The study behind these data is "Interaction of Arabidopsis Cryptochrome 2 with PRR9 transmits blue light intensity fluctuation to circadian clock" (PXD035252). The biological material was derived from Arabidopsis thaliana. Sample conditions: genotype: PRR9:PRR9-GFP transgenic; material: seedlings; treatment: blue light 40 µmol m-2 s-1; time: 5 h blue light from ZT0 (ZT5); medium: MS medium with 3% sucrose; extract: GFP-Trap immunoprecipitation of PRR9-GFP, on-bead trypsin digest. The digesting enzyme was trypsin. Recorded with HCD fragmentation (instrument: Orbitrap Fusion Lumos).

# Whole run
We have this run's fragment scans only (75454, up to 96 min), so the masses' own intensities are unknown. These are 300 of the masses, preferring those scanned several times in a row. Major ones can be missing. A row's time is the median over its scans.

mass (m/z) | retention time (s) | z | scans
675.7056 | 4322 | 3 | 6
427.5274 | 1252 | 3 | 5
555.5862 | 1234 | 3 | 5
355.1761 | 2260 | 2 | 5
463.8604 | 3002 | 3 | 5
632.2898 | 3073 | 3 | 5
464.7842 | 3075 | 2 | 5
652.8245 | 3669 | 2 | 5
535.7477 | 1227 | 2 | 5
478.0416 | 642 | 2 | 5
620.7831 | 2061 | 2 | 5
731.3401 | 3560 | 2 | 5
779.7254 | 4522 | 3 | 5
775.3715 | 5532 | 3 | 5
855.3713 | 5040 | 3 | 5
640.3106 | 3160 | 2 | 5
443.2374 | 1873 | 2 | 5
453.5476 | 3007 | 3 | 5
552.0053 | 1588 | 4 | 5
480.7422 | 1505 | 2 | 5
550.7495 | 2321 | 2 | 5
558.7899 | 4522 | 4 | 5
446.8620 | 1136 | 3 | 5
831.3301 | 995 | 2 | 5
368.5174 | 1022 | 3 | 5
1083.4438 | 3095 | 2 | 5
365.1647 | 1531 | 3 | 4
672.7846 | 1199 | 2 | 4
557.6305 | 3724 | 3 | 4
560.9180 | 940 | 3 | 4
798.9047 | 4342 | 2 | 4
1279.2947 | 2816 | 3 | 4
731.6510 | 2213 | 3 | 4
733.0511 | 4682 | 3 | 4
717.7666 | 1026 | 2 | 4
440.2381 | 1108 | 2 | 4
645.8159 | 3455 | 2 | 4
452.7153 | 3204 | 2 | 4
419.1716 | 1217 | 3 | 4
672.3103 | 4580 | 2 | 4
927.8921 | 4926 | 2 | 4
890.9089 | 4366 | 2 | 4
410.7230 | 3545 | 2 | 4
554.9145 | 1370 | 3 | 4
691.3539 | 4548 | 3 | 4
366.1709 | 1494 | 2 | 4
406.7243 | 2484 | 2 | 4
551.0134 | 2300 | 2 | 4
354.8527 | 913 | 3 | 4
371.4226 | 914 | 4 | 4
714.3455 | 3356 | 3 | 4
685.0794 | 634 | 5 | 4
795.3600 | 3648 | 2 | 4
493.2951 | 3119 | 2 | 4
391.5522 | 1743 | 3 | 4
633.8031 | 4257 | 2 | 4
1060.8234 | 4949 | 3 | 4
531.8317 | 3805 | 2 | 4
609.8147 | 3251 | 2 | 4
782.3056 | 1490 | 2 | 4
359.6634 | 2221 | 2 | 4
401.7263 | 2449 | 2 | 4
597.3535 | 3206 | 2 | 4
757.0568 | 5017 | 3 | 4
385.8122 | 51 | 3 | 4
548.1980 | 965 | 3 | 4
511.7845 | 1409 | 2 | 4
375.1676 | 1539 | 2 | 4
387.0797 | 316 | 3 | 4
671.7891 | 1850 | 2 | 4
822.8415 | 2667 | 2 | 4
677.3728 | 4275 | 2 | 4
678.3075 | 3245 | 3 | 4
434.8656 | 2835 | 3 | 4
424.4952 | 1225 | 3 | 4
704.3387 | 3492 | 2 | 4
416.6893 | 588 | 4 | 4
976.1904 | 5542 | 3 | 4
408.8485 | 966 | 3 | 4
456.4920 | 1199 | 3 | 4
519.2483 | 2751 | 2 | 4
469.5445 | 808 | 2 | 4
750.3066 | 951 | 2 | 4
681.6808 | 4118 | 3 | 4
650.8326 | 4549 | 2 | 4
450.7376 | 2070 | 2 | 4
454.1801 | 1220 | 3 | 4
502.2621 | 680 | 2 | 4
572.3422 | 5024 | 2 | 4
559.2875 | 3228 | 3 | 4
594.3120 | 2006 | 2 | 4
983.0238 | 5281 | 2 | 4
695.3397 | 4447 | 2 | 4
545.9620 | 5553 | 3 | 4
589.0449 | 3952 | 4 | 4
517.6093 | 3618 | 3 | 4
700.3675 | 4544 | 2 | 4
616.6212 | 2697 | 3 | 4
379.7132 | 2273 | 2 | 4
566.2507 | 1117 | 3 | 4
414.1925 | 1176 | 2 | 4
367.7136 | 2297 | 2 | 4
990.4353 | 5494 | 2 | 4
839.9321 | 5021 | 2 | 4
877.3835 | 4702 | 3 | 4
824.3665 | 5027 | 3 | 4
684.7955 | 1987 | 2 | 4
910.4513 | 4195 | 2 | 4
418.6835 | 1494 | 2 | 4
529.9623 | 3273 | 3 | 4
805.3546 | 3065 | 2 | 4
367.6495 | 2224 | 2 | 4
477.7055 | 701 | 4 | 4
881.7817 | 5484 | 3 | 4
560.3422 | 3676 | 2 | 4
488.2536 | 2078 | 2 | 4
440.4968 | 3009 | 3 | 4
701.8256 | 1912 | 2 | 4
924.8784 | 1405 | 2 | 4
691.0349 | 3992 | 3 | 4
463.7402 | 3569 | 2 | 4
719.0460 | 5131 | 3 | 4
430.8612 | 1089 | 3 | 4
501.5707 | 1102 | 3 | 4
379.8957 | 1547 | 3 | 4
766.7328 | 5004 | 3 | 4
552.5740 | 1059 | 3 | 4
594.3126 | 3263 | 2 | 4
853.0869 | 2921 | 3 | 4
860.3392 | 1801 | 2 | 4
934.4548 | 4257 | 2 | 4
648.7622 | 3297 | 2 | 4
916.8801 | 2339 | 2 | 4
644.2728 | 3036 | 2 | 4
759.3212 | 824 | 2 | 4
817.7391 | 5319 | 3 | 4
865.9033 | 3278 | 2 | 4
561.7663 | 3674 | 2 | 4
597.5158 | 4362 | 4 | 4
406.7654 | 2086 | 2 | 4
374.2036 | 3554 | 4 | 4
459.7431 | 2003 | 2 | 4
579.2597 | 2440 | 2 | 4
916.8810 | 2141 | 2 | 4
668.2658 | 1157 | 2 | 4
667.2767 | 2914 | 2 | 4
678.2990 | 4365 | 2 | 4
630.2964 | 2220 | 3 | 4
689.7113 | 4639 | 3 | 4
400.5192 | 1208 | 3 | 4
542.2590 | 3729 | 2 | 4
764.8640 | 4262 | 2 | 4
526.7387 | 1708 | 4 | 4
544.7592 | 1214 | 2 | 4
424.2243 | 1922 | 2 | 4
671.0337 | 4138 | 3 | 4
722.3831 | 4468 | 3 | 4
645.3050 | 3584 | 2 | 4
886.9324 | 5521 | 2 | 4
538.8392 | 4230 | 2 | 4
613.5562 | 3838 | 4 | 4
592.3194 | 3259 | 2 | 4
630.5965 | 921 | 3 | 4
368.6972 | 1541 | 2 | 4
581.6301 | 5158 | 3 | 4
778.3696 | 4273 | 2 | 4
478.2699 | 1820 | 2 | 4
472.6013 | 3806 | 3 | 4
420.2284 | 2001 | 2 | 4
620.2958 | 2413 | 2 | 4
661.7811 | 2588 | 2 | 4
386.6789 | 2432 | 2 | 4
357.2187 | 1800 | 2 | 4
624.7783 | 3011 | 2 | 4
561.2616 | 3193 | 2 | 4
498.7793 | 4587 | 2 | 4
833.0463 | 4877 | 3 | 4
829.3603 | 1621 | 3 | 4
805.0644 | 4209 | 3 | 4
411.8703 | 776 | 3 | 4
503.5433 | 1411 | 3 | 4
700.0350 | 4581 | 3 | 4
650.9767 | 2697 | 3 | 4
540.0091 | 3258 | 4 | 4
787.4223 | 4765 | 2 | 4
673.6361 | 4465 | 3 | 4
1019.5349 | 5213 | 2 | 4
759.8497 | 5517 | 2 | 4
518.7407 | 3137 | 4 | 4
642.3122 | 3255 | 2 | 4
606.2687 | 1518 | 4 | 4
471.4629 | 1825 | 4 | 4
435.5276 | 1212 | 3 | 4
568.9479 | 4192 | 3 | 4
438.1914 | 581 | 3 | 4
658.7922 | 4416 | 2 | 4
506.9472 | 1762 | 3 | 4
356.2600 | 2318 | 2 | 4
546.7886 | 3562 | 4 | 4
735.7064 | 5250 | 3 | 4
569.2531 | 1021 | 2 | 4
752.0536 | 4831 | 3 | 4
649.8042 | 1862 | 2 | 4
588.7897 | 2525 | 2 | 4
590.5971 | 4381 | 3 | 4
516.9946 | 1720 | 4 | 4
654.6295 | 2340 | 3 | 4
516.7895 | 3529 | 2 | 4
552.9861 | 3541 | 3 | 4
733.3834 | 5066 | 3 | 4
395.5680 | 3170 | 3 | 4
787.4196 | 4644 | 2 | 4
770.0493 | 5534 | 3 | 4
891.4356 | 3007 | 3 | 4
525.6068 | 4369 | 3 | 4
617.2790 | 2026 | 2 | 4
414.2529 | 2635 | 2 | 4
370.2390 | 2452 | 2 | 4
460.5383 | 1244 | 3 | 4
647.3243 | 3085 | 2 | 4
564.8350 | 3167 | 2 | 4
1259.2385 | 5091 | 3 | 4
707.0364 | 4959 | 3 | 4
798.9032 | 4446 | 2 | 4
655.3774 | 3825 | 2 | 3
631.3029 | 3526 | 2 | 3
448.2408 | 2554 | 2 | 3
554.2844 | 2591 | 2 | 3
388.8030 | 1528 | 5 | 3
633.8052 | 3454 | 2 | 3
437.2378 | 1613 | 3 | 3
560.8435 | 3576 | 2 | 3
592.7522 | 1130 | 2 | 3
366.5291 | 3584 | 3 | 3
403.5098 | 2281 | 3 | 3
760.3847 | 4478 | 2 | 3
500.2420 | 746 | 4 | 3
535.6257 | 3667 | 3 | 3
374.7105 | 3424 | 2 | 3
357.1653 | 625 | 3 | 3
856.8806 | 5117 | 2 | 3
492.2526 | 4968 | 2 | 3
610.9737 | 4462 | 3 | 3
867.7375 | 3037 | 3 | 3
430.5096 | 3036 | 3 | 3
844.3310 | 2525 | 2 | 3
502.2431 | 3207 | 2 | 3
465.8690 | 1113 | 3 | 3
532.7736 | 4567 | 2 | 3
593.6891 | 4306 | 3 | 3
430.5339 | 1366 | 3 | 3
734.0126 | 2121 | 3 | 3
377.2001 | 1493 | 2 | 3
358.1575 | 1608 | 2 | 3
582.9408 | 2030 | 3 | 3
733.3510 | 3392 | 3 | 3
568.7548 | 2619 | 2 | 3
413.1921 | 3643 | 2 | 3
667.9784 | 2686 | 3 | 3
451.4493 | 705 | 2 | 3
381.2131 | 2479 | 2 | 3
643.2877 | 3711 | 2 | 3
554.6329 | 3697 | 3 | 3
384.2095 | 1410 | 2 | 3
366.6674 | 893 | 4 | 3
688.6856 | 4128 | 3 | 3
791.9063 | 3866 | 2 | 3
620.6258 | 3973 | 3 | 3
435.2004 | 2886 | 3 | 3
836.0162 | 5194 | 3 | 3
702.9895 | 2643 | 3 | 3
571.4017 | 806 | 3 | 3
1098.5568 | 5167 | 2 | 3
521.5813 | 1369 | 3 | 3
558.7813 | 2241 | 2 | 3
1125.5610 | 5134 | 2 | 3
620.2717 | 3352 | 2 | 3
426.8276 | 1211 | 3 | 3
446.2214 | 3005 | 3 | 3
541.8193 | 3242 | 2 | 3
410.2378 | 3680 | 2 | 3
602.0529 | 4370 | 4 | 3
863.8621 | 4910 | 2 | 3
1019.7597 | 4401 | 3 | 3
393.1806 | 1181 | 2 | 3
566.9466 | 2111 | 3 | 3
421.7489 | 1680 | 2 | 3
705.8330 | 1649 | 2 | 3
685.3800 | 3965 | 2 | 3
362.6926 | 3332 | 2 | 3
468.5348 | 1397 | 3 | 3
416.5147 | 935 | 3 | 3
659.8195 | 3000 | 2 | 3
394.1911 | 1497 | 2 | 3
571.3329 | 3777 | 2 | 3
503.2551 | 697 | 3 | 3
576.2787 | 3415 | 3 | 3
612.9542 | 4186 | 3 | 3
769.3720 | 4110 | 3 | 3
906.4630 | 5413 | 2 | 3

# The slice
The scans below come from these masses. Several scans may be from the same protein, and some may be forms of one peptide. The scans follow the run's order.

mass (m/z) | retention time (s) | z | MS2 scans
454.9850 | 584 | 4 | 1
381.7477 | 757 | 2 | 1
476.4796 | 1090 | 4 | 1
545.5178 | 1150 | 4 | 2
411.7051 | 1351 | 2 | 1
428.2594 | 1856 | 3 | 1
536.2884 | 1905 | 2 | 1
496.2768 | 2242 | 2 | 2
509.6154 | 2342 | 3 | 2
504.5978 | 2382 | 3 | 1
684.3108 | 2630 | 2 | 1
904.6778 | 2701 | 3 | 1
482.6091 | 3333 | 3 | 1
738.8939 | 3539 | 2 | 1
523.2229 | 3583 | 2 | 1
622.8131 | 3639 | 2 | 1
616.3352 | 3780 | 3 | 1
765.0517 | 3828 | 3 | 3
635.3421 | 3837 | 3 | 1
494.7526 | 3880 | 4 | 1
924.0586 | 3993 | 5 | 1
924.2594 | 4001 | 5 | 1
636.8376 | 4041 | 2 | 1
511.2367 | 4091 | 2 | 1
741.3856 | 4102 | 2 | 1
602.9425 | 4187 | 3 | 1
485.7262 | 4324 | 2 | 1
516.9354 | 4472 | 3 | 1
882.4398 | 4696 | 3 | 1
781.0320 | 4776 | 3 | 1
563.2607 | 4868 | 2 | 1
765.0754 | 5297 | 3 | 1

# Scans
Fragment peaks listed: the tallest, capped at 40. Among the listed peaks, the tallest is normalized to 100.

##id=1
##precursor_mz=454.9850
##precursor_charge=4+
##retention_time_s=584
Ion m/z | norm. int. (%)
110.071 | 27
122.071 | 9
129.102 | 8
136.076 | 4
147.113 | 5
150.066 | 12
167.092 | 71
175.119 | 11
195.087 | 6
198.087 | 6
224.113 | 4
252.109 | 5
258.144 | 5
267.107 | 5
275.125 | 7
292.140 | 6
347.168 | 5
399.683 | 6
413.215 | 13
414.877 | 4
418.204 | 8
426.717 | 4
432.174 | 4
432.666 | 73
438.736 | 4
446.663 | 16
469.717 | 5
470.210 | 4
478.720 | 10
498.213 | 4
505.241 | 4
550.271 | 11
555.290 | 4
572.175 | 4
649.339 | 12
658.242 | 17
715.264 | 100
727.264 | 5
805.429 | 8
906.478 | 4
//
Likeliest peptide: LPGHHGPTNTGVVHHEK
P(correct): 0.90
Next best: none in contention
From: Dehydrin Xero 2 (XERO2, P42758)
Assigned peaks: 110.071 -> imm. H; 129.102 -> y1-H2O; 147.113 -> y1; 258.144 -> y2-H2O; 413.215 -> y3; 426.717 -> y16^4; 550.271 -> y4; 649.339 -> y5; 805.429 -> y7; 906.478 -> y8

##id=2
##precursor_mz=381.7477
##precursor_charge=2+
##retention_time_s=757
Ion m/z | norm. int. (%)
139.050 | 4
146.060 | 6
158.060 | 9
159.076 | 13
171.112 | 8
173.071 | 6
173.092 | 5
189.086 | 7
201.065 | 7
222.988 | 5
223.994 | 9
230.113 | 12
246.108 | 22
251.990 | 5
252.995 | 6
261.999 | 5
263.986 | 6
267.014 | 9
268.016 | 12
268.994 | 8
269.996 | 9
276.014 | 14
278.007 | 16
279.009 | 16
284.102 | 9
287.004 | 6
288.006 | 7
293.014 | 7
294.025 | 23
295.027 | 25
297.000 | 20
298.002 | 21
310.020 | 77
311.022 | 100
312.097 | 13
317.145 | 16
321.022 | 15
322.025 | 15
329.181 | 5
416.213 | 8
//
Likeliest peptide: KPPPVPK
P(correct): 0.60
Next best: none in contention
From: Saposin B-type domain-containing protein (C24_LOCUS19636, A0A5S9XX06), if the peptide is right
Assigned peaks: none made

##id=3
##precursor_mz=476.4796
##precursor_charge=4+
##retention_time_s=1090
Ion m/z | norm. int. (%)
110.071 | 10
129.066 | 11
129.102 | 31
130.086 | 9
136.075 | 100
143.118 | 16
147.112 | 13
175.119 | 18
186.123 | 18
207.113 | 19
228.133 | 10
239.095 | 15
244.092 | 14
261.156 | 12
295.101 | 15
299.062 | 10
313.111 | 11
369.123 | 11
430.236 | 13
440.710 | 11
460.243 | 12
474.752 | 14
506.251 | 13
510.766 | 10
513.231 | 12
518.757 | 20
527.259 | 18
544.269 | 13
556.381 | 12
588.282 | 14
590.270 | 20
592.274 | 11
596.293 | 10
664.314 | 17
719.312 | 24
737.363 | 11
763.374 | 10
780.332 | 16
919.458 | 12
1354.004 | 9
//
Likeliest peptide: TGTTTSYGNTGVVHHENK
P(correct): 0.90
Next best: none in contention
From: Dehydrin Xero 2 (XERO2, P42758)
Assigned peaks: 110.071 -> imm. H; 129.102 -> y1-H2O; 130.086 -> y1-NH3; 136.075 -> imm. Y; 147.112 -> y1; 261.156 -> y2; 460.243 -> y8^2; 510.766 -> y9^2; 527.259 -> y4; 596.293 -> y11^2; 664.314 -> y5; 763.374 -> y6; 919.458 -> y8

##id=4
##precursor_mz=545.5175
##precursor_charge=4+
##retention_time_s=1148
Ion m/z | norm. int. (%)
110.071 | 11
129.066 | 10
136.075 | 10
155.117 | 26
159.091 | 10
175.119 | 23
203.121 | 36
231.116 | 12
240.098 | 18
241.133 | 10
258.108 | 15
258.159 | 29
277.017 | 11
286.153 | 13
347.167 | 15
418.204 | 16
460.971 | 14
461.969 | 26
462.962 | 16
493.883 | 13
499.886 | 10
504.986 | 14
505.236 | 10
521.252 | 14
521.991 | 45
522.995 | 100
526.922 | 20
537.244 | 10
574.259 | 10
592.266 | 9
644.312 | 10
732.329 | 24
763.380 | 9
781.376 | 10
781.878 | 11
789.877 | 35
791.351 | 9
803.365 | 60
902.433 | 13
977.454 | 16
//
Likeliest peptide: VMEQLPGHHGATGTGGVHHEK
P(correct): 0.60
Next best: none in contention
From: Dehydrin Xero 2 (XERO2, P42758), if the peptide is right
Assigned peaks: 110.071 -> imm. H; 203.121 -> a2; 231.116 -> b2; 526.922 -> y16^3; 644.312 -> y13^2; 763.380 -> y7; 789.877 -> y16^2

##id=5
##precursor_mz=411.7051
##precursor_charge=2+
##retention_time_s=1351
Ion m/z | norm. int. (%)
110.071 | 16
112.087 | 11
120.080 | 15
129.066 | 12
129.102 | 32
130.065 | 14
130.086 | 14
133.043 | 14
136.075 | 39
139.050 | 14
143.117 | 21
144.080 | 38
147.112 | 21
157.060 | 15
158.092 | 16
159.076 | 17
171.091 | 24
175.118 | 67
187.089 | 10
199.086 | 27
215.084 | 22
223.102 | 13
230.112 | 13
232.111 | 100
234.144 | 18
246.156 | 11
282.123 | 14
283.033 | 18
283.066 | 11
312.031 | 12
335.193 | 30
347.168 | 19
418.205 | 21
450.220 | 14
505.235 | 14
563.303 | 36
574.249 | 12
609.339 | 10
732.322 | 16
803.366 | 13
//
Likeliest peptide: C[Carbamidomethyl]VLDTSK
P(correct): 0.98
Next best: none in contention
From: Alcohol dehydrogenase class-3 (ADH2, Q96533)
Assigned peaks: 129.102 -> y1-H2O; 130.086 -> y1-NH3; 133.043 -> a1; 147.112 -> y1; 232.111 -> a2; 234.144 -> y2; 335.193 -> y3; 450.220 -> y4; 563.303 -> y5

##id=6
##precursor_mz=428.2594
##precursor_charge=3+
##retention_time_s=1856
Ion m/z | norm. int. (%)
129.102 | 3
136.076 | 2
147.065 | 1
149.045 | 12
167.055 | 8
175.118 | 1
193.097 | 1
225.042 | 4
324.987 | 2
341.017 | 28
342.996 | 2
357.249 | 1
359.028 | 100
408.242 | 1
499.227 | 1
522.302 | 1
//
Likeliest peptide: NKPKPPVFVTR
P(correct): 0.90
Next best: none in contention
From: AT-hook motif nuclear-localized protein 17 (AHL17, Q9LTA2)
Assigned peaks: 175.118 -> y1; 408.242 -> y7^2; 522.302 -> y4

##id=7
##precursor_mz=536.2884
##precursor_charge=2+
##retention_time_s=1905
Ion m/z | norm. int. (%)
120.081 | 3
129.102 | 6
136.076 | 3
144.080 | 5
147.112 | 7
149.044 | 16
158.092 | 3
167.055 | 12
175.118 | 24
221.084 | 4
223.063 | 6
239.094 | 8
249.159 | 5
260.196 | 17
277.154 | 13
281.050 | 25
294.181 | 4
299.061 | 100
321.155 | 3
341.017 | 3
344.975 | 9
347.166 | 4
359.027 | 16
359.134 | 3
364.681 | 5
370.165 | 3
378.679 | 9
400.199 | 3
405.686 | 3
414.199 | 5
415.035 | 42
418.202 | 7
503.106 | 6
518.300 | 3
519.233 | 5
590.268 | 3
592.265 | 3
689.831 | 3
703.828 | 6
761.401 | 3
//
Likeliest peptide: NPVHNGHALL
P(correct): 0.55
Next best: none in contention
From: ATP sulfurylase 1, chloroplastic (APS1, Q9LIK9) (or a close relative), if the peptide is right
Assigned peaks: 370.165 -> b7-NH3^2; 378.679 -> b7^2; 405.686 -> b8-NH3^2; 414.199 -> b8^2; 761.401 -> y7

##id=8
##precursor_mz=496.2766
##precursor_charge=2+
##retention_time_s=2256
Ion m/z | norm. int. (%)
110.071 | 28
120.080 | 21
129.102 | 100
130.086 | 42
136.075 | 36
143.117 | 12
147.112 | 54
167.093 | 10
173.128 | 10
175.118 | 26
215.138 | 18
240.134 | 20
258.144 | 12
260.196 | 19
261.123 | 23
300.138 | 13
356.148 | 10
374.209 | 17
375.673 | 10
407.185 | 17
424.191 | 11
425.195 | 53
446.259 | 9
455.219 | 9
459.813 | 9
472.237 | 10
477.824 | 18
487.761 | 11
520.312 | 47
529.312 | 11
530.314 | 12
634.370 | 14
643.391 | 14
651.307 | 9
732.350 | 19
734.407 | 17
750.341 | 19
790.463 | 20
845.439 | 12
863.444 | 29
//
Likeliest peptide: KEDVPYIK
P(correct): 0.99
Next best: none in contention
From: Saposin B-type domain-containing protein (C24_LOCUS19636, A0A5S9XX06)
Assigned peaks: 129.102 -> y1-H2O; 130.086 -> y1-NH3; 136.075 -> imm. Y; 147.112 -> y1; 240.134 -> b2-H2O; 258.144 -> b2; 260.196 -> y2; 261.123 -> PY internal; 356.148 -> b3-NH3; 374.209 -> PYI internal; 455.219 -> b4-NH3; 472.237 -> b4; 487.761 -> precursor-NH3^2; 520.312 -> y4; 732.350 -> b6; 734.407 -> y6; 845.439 -> b7; 863.444 -> y7

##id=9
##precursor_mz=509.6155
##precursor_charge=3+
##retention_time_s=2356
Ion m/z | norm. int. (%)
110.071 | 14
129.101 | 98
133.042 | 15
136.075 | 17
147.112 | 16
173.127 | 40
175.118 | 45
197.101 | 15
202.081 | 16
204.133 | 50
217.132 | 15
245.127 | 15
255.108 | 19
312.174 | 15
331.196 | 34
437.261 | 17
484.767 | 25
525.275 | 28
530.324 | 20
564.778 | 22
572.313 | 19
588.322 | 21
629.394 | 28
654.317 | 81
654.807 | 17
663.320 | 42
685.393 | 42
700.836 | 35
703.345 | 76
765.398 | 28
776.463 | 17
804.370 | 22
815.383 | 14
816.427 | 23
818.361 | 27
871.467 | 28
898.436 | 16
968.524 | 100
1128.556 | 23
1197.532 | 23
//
Likeliest peptide: DRVPGEPFVAKPSK
P(correct): 0.99
Next best: none in contention
From: Saposin B-type domain-containing protein (C24_LOCUS19636, A0A5S9XX06)
Assigned peaks: 129.101 -> y1-H2O; 147.112 -> y1; 255.108 -> b2-NH3; 331.196 -> y3; 437.261 -> y8^2; 525.275 -> b5; 530.324 -> y5; 629.394 -> y6; 654.317 -> b6; 776.463 -> y7; 898.436 -> b8
Looks chimeric with: KNGTC[Carbamidomethyl]PWLRPDGK, charge 3, m/z 510.26; its peaks: 204.133 -> y2; 572.313 -> y5; 685.393 -> y6; 968.524 -> y8; 1128.556 -> y9

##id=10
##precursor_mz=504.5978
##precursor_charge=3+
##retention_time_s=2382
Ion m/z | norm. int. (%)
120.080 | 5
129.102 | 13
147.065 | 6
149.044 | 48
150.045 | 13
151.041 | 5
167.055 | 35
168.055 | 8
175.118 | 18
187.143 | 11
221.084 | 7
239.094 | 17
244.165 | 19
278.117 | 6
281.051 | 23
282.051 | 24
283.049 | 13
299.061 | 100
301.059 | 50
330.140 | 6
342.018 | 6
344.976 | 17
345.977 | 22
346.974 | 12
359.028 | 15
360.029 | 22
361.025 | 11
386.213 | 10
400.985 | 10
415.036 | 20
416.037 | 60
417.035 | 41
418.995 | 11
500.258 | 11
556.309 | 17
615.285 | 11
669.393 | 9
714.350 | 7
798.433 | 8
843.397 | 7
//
Likeliest peptide: KGAEAVIEVDNPNR
P(correct): 0.90
Next best: none in contention
From: 28 kDa heat/acid-stable phosphoprotein-like protein (MUSE7, Q9FNM0)
Assigned peaks: 120.080 -> b3-H2O^2; 175.118 -> y1; 386.213 -> y3; 500.258 -> y4; 556.309 -> b6; 615.285 -> y5; 669.393 -> b7; 714.350 -> y6; 798.433 -> b8; 843.397 -> y7

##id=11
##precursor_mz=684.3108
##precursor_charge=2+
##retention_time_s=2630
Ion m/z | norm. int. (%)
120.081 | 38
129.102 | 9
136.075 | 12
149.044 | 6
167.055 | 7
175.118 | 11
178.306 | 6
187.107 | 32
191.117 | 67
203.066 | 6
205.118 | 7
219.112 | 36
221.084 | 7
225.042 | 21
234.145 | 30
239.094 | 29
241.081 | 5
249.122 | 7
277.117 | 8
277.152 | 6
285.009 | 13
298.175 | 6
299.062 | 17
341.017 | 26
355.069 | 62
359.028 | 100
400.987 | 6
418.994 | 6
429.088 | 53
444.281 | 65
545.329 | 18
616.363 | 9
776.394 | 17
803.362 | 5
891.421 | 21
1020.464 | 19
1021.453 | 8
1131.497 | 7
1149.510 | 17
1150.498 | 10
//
Likeliest peptide: AFEEDC[Carbamidomethyl]ATPISK
P(correct): 0.99
Next best: none in contention
From: Hexokinase-1 (HXK1, Q42525)
Assigned peaks: 120.081 -> imm. F; 129.102 -> y1-H2O; 191.117 -> a2; 219.112 -> b2; 234.145 -> y2; 249.122 -> FE-CO internal; 277.117 -> FE internal; 298.175 -> PIS internal; 444.281 -> y4; 545.329 -> y5; 616.363 -> y6; 776.394 -> y7; 891.421 -> y8; 1020.464 -> y9; 1131.497 -> y10-H2O; 1149.510 -> y10

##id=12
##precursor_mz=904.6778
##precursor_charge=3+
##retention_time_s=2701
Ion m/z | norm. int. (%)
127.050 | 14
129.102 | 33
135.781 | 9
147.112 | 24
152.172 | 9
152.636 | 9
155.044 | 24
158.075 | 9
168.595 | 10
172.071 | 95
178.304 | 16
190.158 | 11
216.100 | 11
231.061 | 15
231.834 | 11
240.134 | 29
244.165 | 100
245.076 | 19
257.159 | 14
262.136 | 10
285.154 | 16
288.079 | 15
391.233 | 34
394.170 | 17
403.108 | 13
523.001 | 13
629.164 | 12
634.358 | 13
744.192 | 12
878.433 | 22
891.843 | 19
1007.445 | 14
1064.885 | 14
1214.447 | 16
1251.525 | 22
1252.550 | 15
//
Likeliest peptide: GNIGNEDDDGDDDEDEEEDDKFPK
P(correct): 0.90
Next best: none in contention
From: Saposin B-type domain-containing protein (C24_LOCUS19636, A0A5S9XX06)
Assigned peaks: 129.102 -> y1-H2O; 147.112 -> y1; 155.044 -> b2-NH3; 172.071 -> b2; 231.061 -> DD internal; 244.165 -> y2; 245.076 -> ED internal; 257.159 -> a3; 285.154 -> b3; 288.079 -> DDG internal; 391.233 -> y3; 403.108 -> DDDG internal; 634.358 -> y5; 878.433 -> y7; 891.843 -> y15^2; 1214.447 -> y21^2; 1251.525 -> y10

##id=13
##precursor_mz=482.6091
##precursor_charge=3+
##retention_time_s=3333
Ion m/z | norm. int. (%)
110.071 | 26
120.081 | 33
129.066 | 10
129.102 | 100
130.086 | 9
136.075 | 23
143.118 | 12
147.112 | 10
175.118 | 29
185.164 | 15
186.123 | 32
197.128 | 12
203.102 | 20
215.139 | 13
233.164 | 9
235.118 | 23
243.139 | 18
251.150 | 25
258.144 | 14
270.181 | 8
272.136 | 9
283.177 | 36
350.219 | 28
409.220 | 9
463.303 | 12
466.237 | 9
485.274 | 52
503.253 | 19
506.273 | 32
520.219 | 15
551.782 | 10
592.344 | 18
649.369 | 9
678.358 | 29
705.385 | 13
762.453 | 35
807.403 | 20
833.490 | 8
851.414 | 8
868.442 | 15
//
Likeliest peptide: LHVIELGAQPGKPS
P(correct): 0.99
Next best: none in contention
From: Clathrin heavy chain 1 (CHC1, Q0WNJ6) (or a close relative)
Assigned peaks: 110.071 -> imm. H; 203.102 -> y2; 243.139 -> y5^2; 251.150 -> b2; 283.177 -> PGK internal; 350.219 -> b3; 463.303 -> b4; 485.274 -> y5; 592.344 -> b5; 762.453 -> b7; 833.490 -> b8

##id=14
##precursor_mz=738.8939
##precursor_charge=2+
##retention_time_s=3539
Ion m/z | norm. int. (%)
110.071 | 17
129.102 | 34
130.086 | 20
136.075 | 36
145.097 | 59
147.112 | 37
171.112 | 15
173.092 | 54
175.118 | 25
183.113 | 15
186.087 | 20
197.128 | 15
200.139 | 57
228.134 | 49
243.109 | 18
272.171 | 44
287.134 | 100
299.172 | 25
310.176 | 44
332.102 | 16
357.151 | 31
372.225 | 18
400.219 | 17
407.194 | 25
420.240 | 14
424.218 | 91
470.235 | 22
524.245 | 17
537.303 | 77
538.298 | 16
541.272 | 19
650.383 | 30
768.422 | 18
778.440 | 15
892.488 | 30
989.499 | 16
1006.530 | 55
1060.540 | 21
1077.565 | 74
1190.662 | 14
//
Likeliest peptide: TANLANNQIINYK
P(correct): 0.99
Next best: none in contention
From: Clathrin heavy chain 1 (CHC1, Q0WNJ6) (or a close relative)
Assigned peaks: 129.102 -> y1-H2O; 130.086 -> y1-NH3; 136.075 -> imm. Y; 145.097 -> a2; 147.112 -> y1; 173.092 -> b2; 186.087 -> AN internal; 200.139 -> NL-CO internal; 228.134 -> NL internal; 243.109 -> NQ internal; 287.134 -> b3; 299.172 -> ANL internal; 310.176 -> y2; 357.151 -> NNQ internal; 372.225 -> a4; 400.219 -> b4; 407.194 -> y3-NH3; 424.218 -> y3; 470.235 -> NNQI internal; 537.303 -> y4; 650.383 -> y5; 778.440 -> y6; 892.488 -> y7; 989.499 -> y8-NH3; 1006.530 -> y8; 1060.540 -> y9-NH3; 1077.565 -> y9

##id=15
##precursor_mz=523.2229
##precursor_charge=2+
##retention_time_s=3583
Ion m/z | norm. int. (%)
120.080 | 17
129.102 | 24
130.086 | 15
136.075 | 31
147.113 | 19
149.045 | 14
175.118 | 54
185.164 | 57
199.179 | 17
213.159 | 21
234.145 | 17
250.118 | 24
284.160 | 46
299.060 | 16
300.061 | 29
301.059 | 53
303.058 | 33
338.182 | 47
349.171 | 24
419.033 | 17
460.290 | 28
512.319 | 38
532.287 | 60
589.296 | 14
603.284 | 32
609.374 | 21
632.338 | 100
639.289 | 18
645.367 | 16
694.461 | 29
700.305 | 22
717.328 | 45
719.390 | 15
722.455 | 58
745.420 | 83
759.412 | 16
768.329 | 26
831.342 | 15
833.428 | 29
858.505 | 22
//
Likeliest peptide: NYEWDYR
P(correct): 0.98
Next best: none in contention
From: LEC14B homolog (T4I9.10, Q9ZT99)
Assigned peaks: 136.075 -> imm. Y; 175.118 -> y1; 250.118 -> a2; 338.182 -> y2; 639.289 -> y4; 768.329 -> y5
Looks chimeric with: IRLEPLMNGGGQER, charge 3, m/z 523.94; its peaks: 512.319 -> b4; 603.284 -> y6; 609.374 -> b5; 717.328 -> y7; 722.455 -> b6

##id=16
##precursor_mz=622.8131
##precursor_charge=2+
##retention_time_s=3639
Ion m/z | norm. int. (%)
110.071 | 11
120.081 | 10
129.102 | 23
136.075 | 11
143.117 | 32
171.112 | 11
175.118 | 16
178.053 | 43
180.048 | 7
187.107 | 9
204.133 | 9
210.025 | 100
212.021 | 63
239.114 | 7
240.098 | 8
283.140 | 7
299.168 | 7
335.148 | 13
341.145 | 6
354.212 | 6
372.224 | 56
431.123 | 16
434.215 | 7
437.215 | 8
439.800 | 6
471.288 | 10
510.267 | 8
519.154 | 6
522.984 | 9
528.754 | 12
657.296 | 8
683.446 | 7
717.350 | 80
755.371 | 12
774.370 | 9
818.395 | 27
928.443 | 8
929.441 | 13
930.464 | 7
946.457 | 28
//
Likeliest peptide: GLQQTPWVC[Carbamidomethyl]R
P(correct): 0.99
Next best: none in contention
From: Pentatricopeptide repeat-containing protein At3g15590, mitochondrial (At3g15590, Q9LRP6)
Assigned peaks: 143.117 -> a2; 171.112 -> b2; 175.118 -> y1; 299.168 -> b3; 335.148 -> y2; 434.215 -> y3; 510.267 -> b5-H2O; 528.754 -> y8-H2O^2; 717.350 -> y5; 818.395 -> y6; 928.443 -> y7-H2O; 946.457 -> y7

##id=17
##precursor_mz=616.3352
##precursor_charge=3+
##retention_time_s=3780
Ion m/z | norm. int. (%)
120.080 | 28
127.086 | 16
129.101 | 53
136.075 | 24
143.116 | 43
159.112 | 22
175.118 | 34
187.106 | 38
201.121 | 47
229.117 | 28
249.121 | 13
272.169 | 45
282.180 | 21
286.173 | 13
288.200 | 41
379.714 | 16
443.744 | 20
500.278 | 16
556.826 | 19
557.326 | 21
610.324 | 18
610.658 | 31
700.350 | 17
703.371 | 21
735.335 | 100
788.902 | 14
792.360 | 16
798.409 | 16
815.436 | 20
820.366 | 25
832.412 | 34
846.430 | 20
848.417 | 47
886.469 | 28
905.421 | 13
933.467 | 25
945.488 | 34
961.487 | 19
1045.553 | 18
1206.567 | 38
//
Likeliest peptide: RFSSAADILAGTSAARPR
P(correct): 0.90
Next best: none in contention
From: 28 kDa heat/acid-stable phosphoprotein-like protein (MUSE7, Q9FNM0)
Assigned peaks: 120.080 -> imm. F; 175.118 -> y1; 201.121 -> DI-CO internal; 229.117 -> DI internal; 272.169 -> y2; 379.714 -> y7^2; 443.744 -> y9^2; 500.278 -> y10^2; 556.826 -> y11^2; 557.326 -> y11^2 13C; 610.324 -> precursor-H2O^3; 610.658 -> precursor-NH3^3; 735.335 -> b7; 798.409 -> y8-NH3; 815.436 -> y8; 848.417 -> b8; 886.469 -> y9

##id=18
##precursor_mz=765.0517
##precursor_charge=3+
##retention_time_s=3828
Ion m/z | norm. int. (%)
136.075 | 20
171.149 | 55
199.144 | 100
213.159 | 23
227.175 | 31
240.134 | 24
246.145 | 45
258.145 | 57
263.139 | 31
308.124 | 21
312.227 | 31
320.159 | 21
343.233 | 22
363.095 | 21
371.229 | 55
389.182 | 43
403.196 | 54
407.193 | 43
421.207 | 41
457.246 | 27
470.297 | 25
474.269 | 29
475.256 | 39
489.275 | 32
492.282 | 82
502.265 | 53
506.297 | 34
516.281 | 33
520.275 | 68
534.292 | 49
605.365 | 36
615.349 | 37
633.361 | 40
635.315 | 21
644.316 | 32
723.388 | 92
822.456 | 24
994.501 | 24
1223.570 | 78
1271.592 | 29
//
Likeliest peptide: VVIVDTSNEIGGDGDVPHSGIGR
P(correct): 0.90
Next best: none in contention
From: Protein SEEDLING PLASTID DEVELOPMENT 1 (SPD1, F4J3R7)
Assigned peaks: 171.149 -> a2; 199.144 -> b2; 240.134 -> SGI-H2O internal; 258.145 -> SGI internal; 312.227 -> b3; 489.275 -> y5; 723.388 -> y7; 822.456 -> y8; 994.501 -> y10; 1223.570 -> y13

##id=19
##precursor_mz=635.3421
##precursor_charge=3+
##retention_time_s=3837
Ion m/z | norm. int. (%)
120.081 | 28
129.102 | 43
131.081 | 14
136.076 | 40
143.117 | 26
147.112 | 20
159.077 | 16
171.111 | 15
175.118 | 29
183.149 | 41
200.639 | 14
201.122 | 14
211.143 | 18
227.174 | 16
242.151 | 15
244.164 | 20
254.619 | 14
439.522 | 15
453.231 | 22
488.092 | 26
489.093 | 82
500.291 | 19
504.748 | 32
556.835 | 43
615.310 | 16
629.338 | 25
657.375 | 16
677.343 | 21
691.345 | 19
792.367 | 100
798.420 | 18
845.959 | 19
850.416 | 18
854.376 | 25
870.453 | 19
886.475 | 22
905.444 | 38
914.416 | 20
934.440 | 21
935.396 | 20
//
Likeliest peptide: [Carbamidomethyl]-RFSSAADILAGTSAARPR
P(correct): 0.35
Next best: none in contention
From: 28 kDa heat/acid-stable phosphoprotein-like protein (MUSE7, Q9FNM0), if the peptide is right
Assigned peaks: 120.081 -> imm. F; 131.081 -> SA-CO internal; 159.077 -> SA internal; 175.118 -> y1; 227.174 -> IL internal; 242.151 -> LAG internal; 453.231 -> b8^2; 500.291 -> y10^2; 556.835 -> y11^2; 615.310 -> b12-H2O^2; 629.338 -> precursor-H2O^3; 657.375 -> y6; 677.343 -> b6; 792.367 -> b7; 798.420 -> y8-NH3; 845.959 -> y17^2; 886.475 -> y9; 905.444 -> b8

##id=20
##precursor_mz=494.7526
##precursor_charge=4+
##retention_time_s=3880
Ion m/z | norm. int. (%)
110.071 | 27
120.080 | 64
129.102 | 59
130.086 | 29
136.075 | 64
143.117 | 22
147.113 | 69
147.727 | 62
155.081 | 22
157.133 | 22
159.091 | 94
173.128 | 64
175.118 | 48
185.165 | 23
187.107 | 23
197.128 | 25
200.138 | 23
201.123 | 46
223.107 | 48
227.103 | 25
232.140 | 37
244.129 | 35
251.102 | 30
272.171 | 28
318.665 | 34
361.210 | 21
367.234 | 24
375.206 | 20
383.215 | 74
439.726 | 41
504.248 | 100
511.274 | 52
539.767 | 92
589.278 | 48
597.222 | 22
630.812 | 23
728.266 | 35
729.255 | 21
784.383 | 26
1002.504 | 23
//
Likeliest peptide: LRGDHGIEEALSWQAHR picked at isotope +1
P(correct): 0.99
Next best: none in contention
From: Type II inositol polyphosphate 5-phosphatase 15 (IP5P15, Q84W55)
Assigned peaks: 110.071 -> imm. H; 159.091 -> imm. W; 175.118 -> y1; 318.665 -> b6^2; 375.206 -> b7^2; 383.215 -> y3; 439.726 -> b8^2; 504.248 -> b9^2; 511.274 -> y4; 539.767 -> b10^2; 784.383 -> y6

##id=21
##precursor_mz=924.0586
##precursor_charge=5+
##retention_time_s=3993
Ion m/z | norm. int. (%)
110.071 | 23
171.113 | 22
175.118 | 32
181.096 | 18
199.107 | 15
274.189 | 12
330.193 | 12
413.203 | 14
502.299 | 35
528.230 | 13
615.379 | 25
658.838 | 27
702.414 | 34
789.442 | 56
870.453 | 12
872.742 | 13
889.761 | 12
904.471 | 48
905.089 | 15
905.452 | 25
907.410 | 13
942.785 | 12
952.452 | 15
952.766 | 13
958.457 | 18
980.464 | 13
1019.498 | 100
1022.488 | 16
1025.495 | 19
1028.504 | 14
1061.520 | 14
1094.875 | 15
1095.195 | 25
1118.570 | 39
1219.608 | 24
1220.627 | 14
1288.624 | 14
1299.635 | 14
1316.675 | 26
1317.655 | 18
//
Likeliest peptide: LPHHQQQQQQQQQQHSLTSHFHLSSTVTPTVDDSSIEVVR
P(correct): 0.90
Next best: none in contention
From: AT-hook motif nuclear-localized protein 17 (AHL17, Q9LTA2)
Assigned peaks: 110.071 -> imm. H; 171.113 -> TP-CO internal; 175.118 -> y1; 181.096 -> TP-H2O internal; 199.107 -> TP internal; 274.189 -> y2; 330.193 -> b3-H2O; 413.203 -> PTVD internal; 502.299 -> y4; 528.230 -> PTVDD internal; 615.379 -> y5; 658.838 -> y12^2; 702.414 -> y6; 789.442 -> y7; 904.471 -> y8; 905.452 -> y25^3; 980.464 -> b8-NH3; 1019.498 -> y9; 1118.570 -> y10; 1219.608 -> y11; 1299.635 -> y12-NH3; 1316.675 -> y12

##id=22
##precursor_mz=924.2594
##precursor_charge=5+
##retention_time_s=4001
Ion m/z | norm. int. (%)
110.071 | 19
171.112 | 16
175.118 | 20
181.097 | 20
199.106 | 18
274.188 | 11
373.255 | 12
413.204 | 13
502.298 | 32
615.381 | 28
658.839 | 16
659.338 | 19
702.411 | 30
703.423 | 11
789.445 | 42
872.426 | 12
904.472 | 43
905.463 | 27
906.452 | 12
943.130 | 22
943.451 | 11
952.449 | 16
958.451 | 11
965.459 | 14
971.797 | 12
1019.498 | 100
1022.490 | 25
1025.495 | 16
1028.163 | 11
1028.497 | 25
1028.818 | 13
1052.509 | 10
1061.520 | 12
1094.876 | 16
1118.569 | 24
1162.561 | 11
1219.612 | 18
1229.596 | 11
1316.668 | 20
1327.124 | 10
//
Likeliest peptide: LPHHQQQQQQQQQQHSLTSHFHLSSTVTPTVDDSSIEVVR picked at isotope +1
P(correct): 0.40
Next best: LPHHQ[Deamidated]QQQQQQQQQHSLTSHFHLSSTVTPTVDDSSIEVVR 0.05
From: AT-hook motif nuclear-localized protein 17 (AHL17, Q9LTA2), if the peptide is right
Assigned peaks for the first candidate: 110.071 -> imm. H; 171.112 -> TP-CO internal; 175.118 -> y1; 181.097 -> TP-H2O internal; 199.106 -> TP internal; 274.188 -> y2; 373.255 -> y3; 413.204 -> PTVD internal; 502.298 -> y4; 615.381 -> y5; 658.839 -> y12^2; 659.338 -> y12^2 13C; 702.411 -> y6; 789.445 -> y7; 904.472 -> y8; 905.463 -> y25^3; 943.451 -> b15-NH3^2; 1019.498 -> y9; 1118.569 -> y10; 1219.612 -> y11; 1316.668 -> y12

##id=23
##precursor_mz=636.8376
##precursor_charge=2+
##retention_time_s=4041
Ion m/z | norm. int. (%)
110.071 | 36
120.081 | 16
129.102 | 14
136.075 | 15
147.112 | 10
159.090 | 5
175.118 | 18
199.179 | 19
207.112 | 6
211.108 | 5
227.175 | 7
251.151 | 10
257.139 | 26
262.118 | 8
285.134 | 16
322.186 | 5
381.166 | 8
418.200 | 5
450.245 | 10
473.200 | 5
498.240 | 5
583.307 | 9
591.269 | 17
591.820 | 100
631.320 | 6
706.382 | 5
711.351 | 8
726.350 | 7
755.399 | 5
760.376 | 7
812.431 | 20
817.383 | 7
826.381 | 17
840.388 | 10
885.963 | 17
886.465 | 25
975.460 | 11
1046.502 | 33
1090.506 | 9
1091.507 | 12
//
Likeliest peptide: ILAGTWNVGEGR
P(correct): 0.99
Next best: none in contention
From: Type II inositol polyphosphate 5-phosphatase 15 (IP5P15, Q84W55)
Assigned peaks: 159.090 -> imm. W; 175.118 -> y1; 199.179 -> a2; 227.175 -> b2; 418.200 -> y4; 631.320 -> y6; 817.383 -> y7; 975.460 -> y9; 1046.502 -> y10

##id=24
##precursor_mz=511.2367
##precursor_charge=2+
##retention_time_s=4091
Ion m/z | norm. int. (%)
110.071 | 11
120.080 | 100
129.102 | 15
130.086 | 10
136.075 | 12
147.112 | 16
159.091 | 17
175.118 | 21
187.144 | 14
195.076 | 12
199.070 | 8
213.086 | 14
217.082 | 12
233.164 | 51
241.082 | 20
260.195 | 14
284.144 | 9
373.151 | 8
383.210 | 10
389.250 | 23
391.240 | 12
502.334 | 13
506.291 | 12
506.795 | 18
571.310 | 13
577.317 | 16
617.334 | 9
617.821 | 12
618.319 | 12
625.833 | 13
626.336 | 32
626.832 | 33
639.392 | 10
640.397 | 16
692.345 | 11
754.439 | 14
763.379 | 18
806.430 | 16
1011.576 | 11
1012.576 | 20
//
Likeliest peptide: EEADWMLK
P(correct): 0.99
Next best: none in contention
From: Saposin B-type domain-containing protein (C24_LOCUS19636, A0A5S9XX06)
Assigned peaks: 129.102 -> y1-H2O; 130.086 -> y1-NH3; 147.112 -> y1; 159.091 -> imm. W; 241.082 -> b2-H2O; 260.195 -> y2; 391.240 -> y3; 577.317 -> y4; 692.345 -> y5; 763.379 -> y6

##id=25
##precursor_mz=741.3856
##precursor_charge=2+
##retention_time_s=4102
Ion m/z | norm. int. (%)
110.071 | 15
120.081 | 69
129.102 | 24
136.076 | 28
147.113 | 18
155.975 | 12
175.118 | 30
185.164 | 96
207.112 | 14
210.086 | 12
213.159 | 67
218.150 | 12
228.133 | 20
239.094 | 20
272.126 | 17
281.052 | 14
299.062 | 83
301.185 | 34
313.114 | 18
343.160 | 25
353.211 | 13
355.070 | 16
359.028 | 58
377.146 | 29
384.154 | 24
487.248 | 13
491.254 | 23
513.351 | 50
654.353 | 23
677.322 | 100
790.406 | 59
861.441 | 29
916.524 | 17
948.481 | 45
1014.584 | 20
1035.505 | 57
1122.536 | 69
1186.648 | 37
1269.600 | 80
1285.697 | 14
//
Likeliest peptide: LVFSSSALGETTNR
P(correct): 0.99
Next best: none in contention
From: At1g01440 (At1g01440, Q6NQ63)
Assigned peaks: 120.081 -> imm. F; 175.118 -> y1; 185.164 -> a2; 213.159 -> b2; 491.254 -> y4; 677.322 -> y6; 790.406 -> y7; 861.441 -> y8; 948.481 -> y9; 1035.505 -> y10; 1122.536 -> y11; 1269.600 -> y12

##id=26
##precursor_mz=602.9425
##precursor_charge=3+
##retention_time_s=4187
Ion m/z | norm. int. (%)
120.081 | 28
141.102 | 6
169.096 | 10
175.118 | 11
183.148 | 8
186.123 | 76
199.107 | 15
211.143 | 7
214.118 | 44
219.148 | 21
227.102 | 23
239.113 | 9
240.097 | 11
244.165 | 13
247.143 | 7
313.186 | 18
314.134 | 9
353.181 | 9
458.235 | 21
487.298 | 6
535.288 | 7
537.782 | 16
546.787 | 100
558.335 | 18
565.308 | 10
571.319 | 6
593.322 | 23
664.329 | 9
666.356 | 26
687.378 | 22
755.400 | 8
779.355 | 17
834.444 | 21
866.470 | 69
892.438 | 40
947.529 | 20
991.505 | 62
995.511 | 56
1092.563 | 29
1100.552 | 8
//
Likeliest peptide: FVATEC[Carbamidomethyl]EDFHLPEGR
P(correct): 0.90
Next best: none in contention
From: Hexokinase-1 (HXK1, Q42525)
Assigned peaks: 120.081 -> imm. F; 175.118 -> y1; 219.148 -> a2; 247.143 -> b2; 458.235 -> y4; 571.319 -> y5
Looks chimeric with: NVVLDEFGSPK, charge 2, m/z 602.82; its peaks: 214.118 -> b2; 244.165 -> y2; 313.186 -> b3; 535.288 -> y5; 664.329 -> y6; 779.355 -> y7; 892.438 -> y8; 991.505 -> y9

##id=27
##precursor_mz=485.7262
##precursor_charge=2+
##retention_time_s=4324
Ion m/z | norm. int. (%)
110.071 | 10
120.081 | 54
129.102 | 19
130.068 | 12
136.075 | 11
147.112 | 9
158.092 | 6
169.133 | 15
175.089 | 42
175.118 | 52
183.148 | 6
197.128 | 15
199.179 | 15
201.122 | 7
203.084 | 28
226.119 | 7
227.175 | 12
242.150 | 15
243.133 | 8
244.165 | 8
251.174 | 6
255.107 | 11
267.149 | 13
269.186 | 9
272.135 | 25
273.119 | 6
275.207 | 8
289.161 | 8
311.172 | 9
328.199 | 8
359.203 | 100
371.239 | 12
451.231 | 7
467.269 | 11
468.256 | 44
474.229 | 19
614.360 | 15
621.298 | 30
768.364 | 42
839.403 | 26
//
Likeliest peptide: MAFFDPSR
P(correct): 0.99
Next best: none in contention
From: ATP sulfurylase 1, chloroplastic (APS1, Q9LIK9) (or a close relative)
Assigned peaks: 120.081 -> imm. F; 158.092 -> y1-NH3; 175.089 -> a2; 175.118 -> y1; 203.084 -> b2; 359.203 -> y3; 474.229 -> y4; 621.298 -> y5; 768.364 -> y6; 839.403 -> y7

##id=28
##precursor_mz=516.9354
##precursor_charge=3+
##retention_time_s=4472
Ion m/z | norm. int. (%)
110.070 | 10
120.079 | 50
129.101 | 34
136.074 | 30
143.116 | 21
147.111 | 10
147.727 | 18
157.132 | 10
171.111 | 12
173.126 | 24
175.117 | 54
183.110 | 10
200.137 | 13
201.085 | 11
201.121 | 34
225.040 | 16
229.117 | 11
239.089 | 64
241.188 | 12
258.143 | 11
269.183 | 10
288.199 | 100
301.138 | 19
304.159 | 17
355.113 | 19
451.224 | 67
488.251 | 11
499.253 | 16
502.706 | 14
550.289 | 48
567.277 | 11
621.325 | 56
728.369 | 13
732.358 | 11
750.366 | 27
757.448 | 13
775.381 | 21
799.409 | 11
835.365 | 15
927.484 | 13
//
Likeliest peptide: LKEVEEAEAVFER
P(correct): 0.99
Next best: none in contention
From: Pentatricopeptide repeat-containing protein At3g15590, mitochondrial (At3g15590, Q9LRP6)
Assigned peaks: 120.079 -> imm. F; 175.117 -> y1; 304.159 -> y2; 451.224 -> y3; 550.289 -> y4; 621.325 -> y5; 728.369 -> b6; 732.358 -> y6-H2O; 750.366 -> y6; 799.409 -> b7

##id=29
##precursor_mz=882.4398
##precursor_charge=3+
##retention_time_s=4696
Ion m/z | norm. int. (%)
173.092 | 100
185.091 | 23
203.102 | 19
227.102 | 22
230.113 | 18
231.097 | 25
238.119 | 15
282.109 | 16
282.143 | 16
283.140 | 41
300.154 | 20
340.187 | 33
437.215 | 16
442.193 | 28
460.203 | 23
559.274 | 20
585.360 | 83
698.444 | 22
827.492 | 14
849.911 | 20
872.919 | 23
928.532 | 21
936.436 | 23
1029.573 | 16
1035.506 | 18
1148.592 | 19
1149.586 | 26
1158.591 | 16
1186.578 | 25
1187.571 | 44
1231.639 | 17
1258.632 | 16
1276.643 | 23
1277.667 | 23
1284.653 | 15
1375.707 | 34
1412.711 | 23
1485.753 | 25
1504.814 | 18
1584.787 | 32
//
Likeliest peptide: [Carbamidomethyl]-ATTEVGEAPATTTEAETTELPEIVK
P(correct): 0.35
Next best: none in contention
From: Protein CURVATURE THYLAKOID 1B, chloroplastic (CURT1B, Q8LCA1), if the peptide is right
Assigned peaks: 230.113 -> b2; 340.187 -> ELP internal; 442.193 -> b4-H2O; 460.203 -> b4; 559.274 -> b5; 585.360 -> y5; 698.444 -> y6; 827.492 -> y7; 928.532 -> y8; 1029.573 -> y9; 1035.506 -> y20-NH3^2

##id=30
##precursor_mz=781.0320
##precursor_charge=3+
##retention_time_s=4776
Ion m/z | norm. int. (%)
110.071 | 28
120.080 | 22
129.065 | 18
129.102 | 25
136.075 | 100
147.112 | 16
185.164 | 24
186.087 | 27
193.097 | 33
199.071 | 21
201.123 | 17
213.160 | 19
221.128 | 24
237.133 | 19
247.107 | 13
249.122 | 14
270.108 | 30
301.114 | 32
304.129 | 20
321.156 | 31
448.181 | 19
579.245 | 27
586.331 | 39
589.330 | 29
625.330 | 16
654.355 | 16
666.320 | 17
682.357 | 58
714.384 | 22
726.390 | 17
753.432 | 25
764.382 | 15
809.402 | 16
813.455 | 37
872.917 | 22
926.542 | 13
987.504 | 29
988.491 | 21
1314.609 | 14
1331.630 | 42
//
Likeliest peptide: GAGYTFGQDISEQFNHTNNLK
P(correct): 0.90
Next best: none in contention
From: Serine/threonine-protein phosphatase PP2A-4 catalytic subunit (PP2A4, P48578) (or a close relative)
Assigned peaks: 110.071 -> imm. H; 120.080 -> imm. F; 129.065 -> b2; 129.102 -> y1-H2O; 136.075 -> imm. Y; 147.112 -> y1; 186.087 -> b3; 301.114 -> GQD internal; 448.181 -> FGQD internal; 589.330 -> y5; 666.320 -> y11^2; 726.390 -> y6; 872.917 -> y15^2; 987.504 -> y8; 1314.609 -> y11-NH3; 1331.630 -> y11

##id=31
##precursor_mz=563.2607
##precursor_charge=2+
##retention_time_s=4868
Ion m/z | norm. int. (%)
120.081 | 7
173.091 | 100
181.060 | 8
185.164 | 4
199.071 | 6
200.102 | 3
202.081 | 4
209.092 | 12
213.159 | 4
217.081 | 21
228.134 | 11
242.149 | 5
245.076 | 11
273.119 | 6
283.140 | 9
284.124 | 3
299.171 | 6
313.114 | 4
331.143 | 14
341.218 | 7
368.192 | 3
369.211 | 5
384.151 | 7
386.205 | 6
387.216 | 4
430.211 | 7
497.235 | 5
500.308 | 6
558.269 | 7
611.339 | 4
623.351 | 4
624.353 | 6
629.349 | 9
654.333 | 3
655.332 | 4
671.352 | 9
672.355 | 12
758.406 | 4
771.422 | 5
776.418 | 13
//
Likeliest peptide: unidentified

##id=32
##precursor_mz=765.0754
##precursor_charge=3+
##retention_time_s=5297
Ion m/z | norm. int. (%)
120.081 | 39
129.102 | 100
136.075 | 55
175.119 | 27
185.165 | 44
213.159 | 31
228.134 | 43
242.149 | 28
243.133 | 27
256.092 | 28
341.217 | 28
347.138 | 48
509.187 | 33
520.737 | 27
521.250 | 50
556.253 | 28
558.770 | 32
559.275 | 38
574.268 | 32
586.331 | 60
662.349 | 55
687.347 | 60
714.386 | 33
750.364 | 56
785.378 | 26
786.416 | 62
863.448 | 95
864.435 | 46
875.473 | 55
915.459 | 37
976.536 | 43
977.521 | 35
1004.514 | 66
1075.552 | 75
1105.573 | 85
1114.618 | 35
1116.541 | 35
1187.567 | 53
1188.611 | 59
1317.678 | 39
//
Likeliest peptide: KISEYEIIEIAENVC[Carbamidomethyl]NLKK
P(correct): 0.90
Next best: none in contention
From: Saposin B-type domain-containing protein (C24_LOCUS19636, A0A5S9XX06)
Assigned peaks: 129.102 -> y1-H2O; 136.075 -> imm. Y; 509.187 -> SEYE internal; 750.364 -> b6; 863.448 -> b7; 875.473 -> y7; 976.536 -> b8; 1004.514 -> y8; 1075.552 -> y9; 1105.573 -> b9; 1317.678 -> y11

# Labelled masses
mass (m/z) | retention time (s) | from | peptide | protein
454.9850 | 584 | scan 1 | LPGHHGPTNTGVVHHEK | XERO2
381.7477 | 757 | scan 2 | KPPPVPK (uncertain) | Saposin B-type domain-containing protein (A0A5S9XX06), if the peptide is right
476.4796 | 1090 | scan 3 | TGTTTSYGNTGVVHHENK | XERO2
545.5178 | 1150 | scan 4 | VMEQLPGHHGATGTGGVHHEK (uncertain) | XERO2, if the peptide is right
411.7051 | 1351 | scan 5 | C[Carbamidomethyl]VLDTSK | ADH2
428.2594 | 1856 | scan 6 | NKPKPPVFVTR | AHL17
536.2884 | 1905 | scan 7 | NPVHNGHALL (uncertain) | APS1 (or a close relative), if the peptide is right
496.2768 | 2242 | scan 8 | KEDVPYIK | Saposin B-type domain-containing protein (A0A5S9XX06)
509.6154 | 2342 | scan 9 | DRVPGEPFVAKPSK | Saposin B-type domain-containing protein (A0A5S9XX06)
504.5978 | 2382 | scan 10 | KGAEAVIEVDNPNR | MUSE7
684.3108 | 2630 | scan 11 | AFEEDC[Carbamidomethyl]ATPISK | HXK1
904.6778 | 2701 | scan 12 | GNIGNEDDDGDDDEDEEEDDKFPK | Saposin B-type domain-containing protein (A0A5S9XX06)
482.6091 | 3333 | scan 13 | LHVIELGAQPGKPS | CHC1 (or a close relative)
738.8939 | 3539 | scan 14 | TANLANNQIINYK | CHC1 (or a close relative)
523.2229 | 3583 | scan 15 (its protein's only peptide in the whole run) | NYEWDYR | T4I9.10 (rests on one peptide)
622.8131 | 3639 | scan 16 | GLQQTPWVC[Carbamidomethyl]R | At3g15590
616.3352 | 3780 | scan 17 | RFSSAADILAGTSAARPR | MUSE7
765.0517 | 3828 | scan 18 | VVIVDTSNEIGGDGDVPHSGIGR | SPD1
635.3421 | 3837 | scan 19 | [Carbamidomethyl]-RFSSAADILAGTSAARPR (only a guess) | MUSE7, if the peptide is right
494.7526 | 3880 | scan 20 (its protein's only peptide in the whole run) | LRGDHGIEEALSWQAHR picked at isotope +1 | IP5P15 (rests on one peptide)
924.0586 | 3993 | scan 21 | LPHHQQQQQQQQQQHSLTSHFHLSSTVTPTVDDSSIEVVR | AHL17
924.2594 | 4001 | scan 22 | LPHHQQQQQQQQQQHSLTSHFHLSSTVTPTVDDSSIEVVR picked at isotope +1 (only a guess) | AHL17, if the peptide is right
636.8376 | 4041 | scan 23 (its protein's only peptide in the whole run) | ILAGTWNVGEGR | IP5P15 (rests on one peptide)
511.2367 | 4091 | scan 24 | EEADWMLK | Saposin B-type domain-containing protein (A0A5S9XX06)
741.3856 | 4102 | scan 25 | LVFSSSALGETTNR | At1g01440 (Q6NQ63)
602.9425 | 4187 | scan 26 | FVATEC[Carbamidomethyl]EDFHLPEGR | HXK1
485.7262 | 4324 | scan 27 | MAFFDPSR | APS1 (or a close relative)
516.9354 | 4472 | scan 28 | LKEVEEAEAVFER | At3g15590
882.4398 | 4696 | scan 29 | [Carbamidomethyl]-ATTEVGEAPATTTEAETTELPEIVK (only a guess) | CURT1B, if the peptide is right
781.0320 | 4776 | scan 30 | GAGYTFGQDISEQFNHTNNLK | PP2A4 (or a close relative)
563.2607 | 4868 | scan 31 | unknown | -
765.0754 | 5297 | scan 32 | KISEYEIIEIAENVC[Carbamidomethyl]NLKK | Saposin B-type domain-containing protein (A0A5S9XX06)

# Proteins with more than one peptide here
- Scans 1 and 3: 2 peptides of Dehydrin Xero 2 (XERO2, P42758). These scans cover residues 23-39 and 161-178 of its 193 residues. Scan 4 may belong here too.
- Scans 6 and 21: 2 peptides of AT-hook motif nuclear-localized protein 17 (AHL17, Q9LTA2). These scans cover residues 17-56 and 67-77 of its 276 residues. Scan 22 may belong here too.
- Scans 8, 9, 12, 24 and 32: 5 peptides of Saposin B-type domain-containing protein (C24_LOCUS19636, A0A5S9XX06). These scans cover residues 37-44, 70-96, 175-188 and 219-242 of its 306 residues. Scan 2 may belong here too.
- Scans 10 and 17: 2 peptides of 28 kDa heat/acid-stable phosphoprotein-like protein (MUSE7, Q9FNM0). These scans cover residues 15-32 and 66-79 of its 164 residues. Scan 19 may belong here too.
- Scans 11 and 26: 2 peptides of Hexokinase-1 (HXK1, Q42525). These scans cover residues 43-54 and 154-168 of its 496 residues.
- Scans 13 and 14: 2 peptides of Clathrin heavy chain 1 (CHC1, Q0WNJ6). These scans cover residues 151-163 and 242-255 of its 1705 residues. Each could also come from a close relative.
- Scans 16 and 28: 2 peptides of Pentatricopeptide repeat-containing protein At3g15590, mitochondrial (At3g15590, Q9LRP6). These scans cover residues 376-385 and 426-438 of its 610 residues.
- Scans 20 and 23: 2 peptides of Type II inositol polyphosphate 5-phosphatase 15 (IP5P15, Q84W55). These scans cover residues 211-227 and 540-551 of its 1101 residues.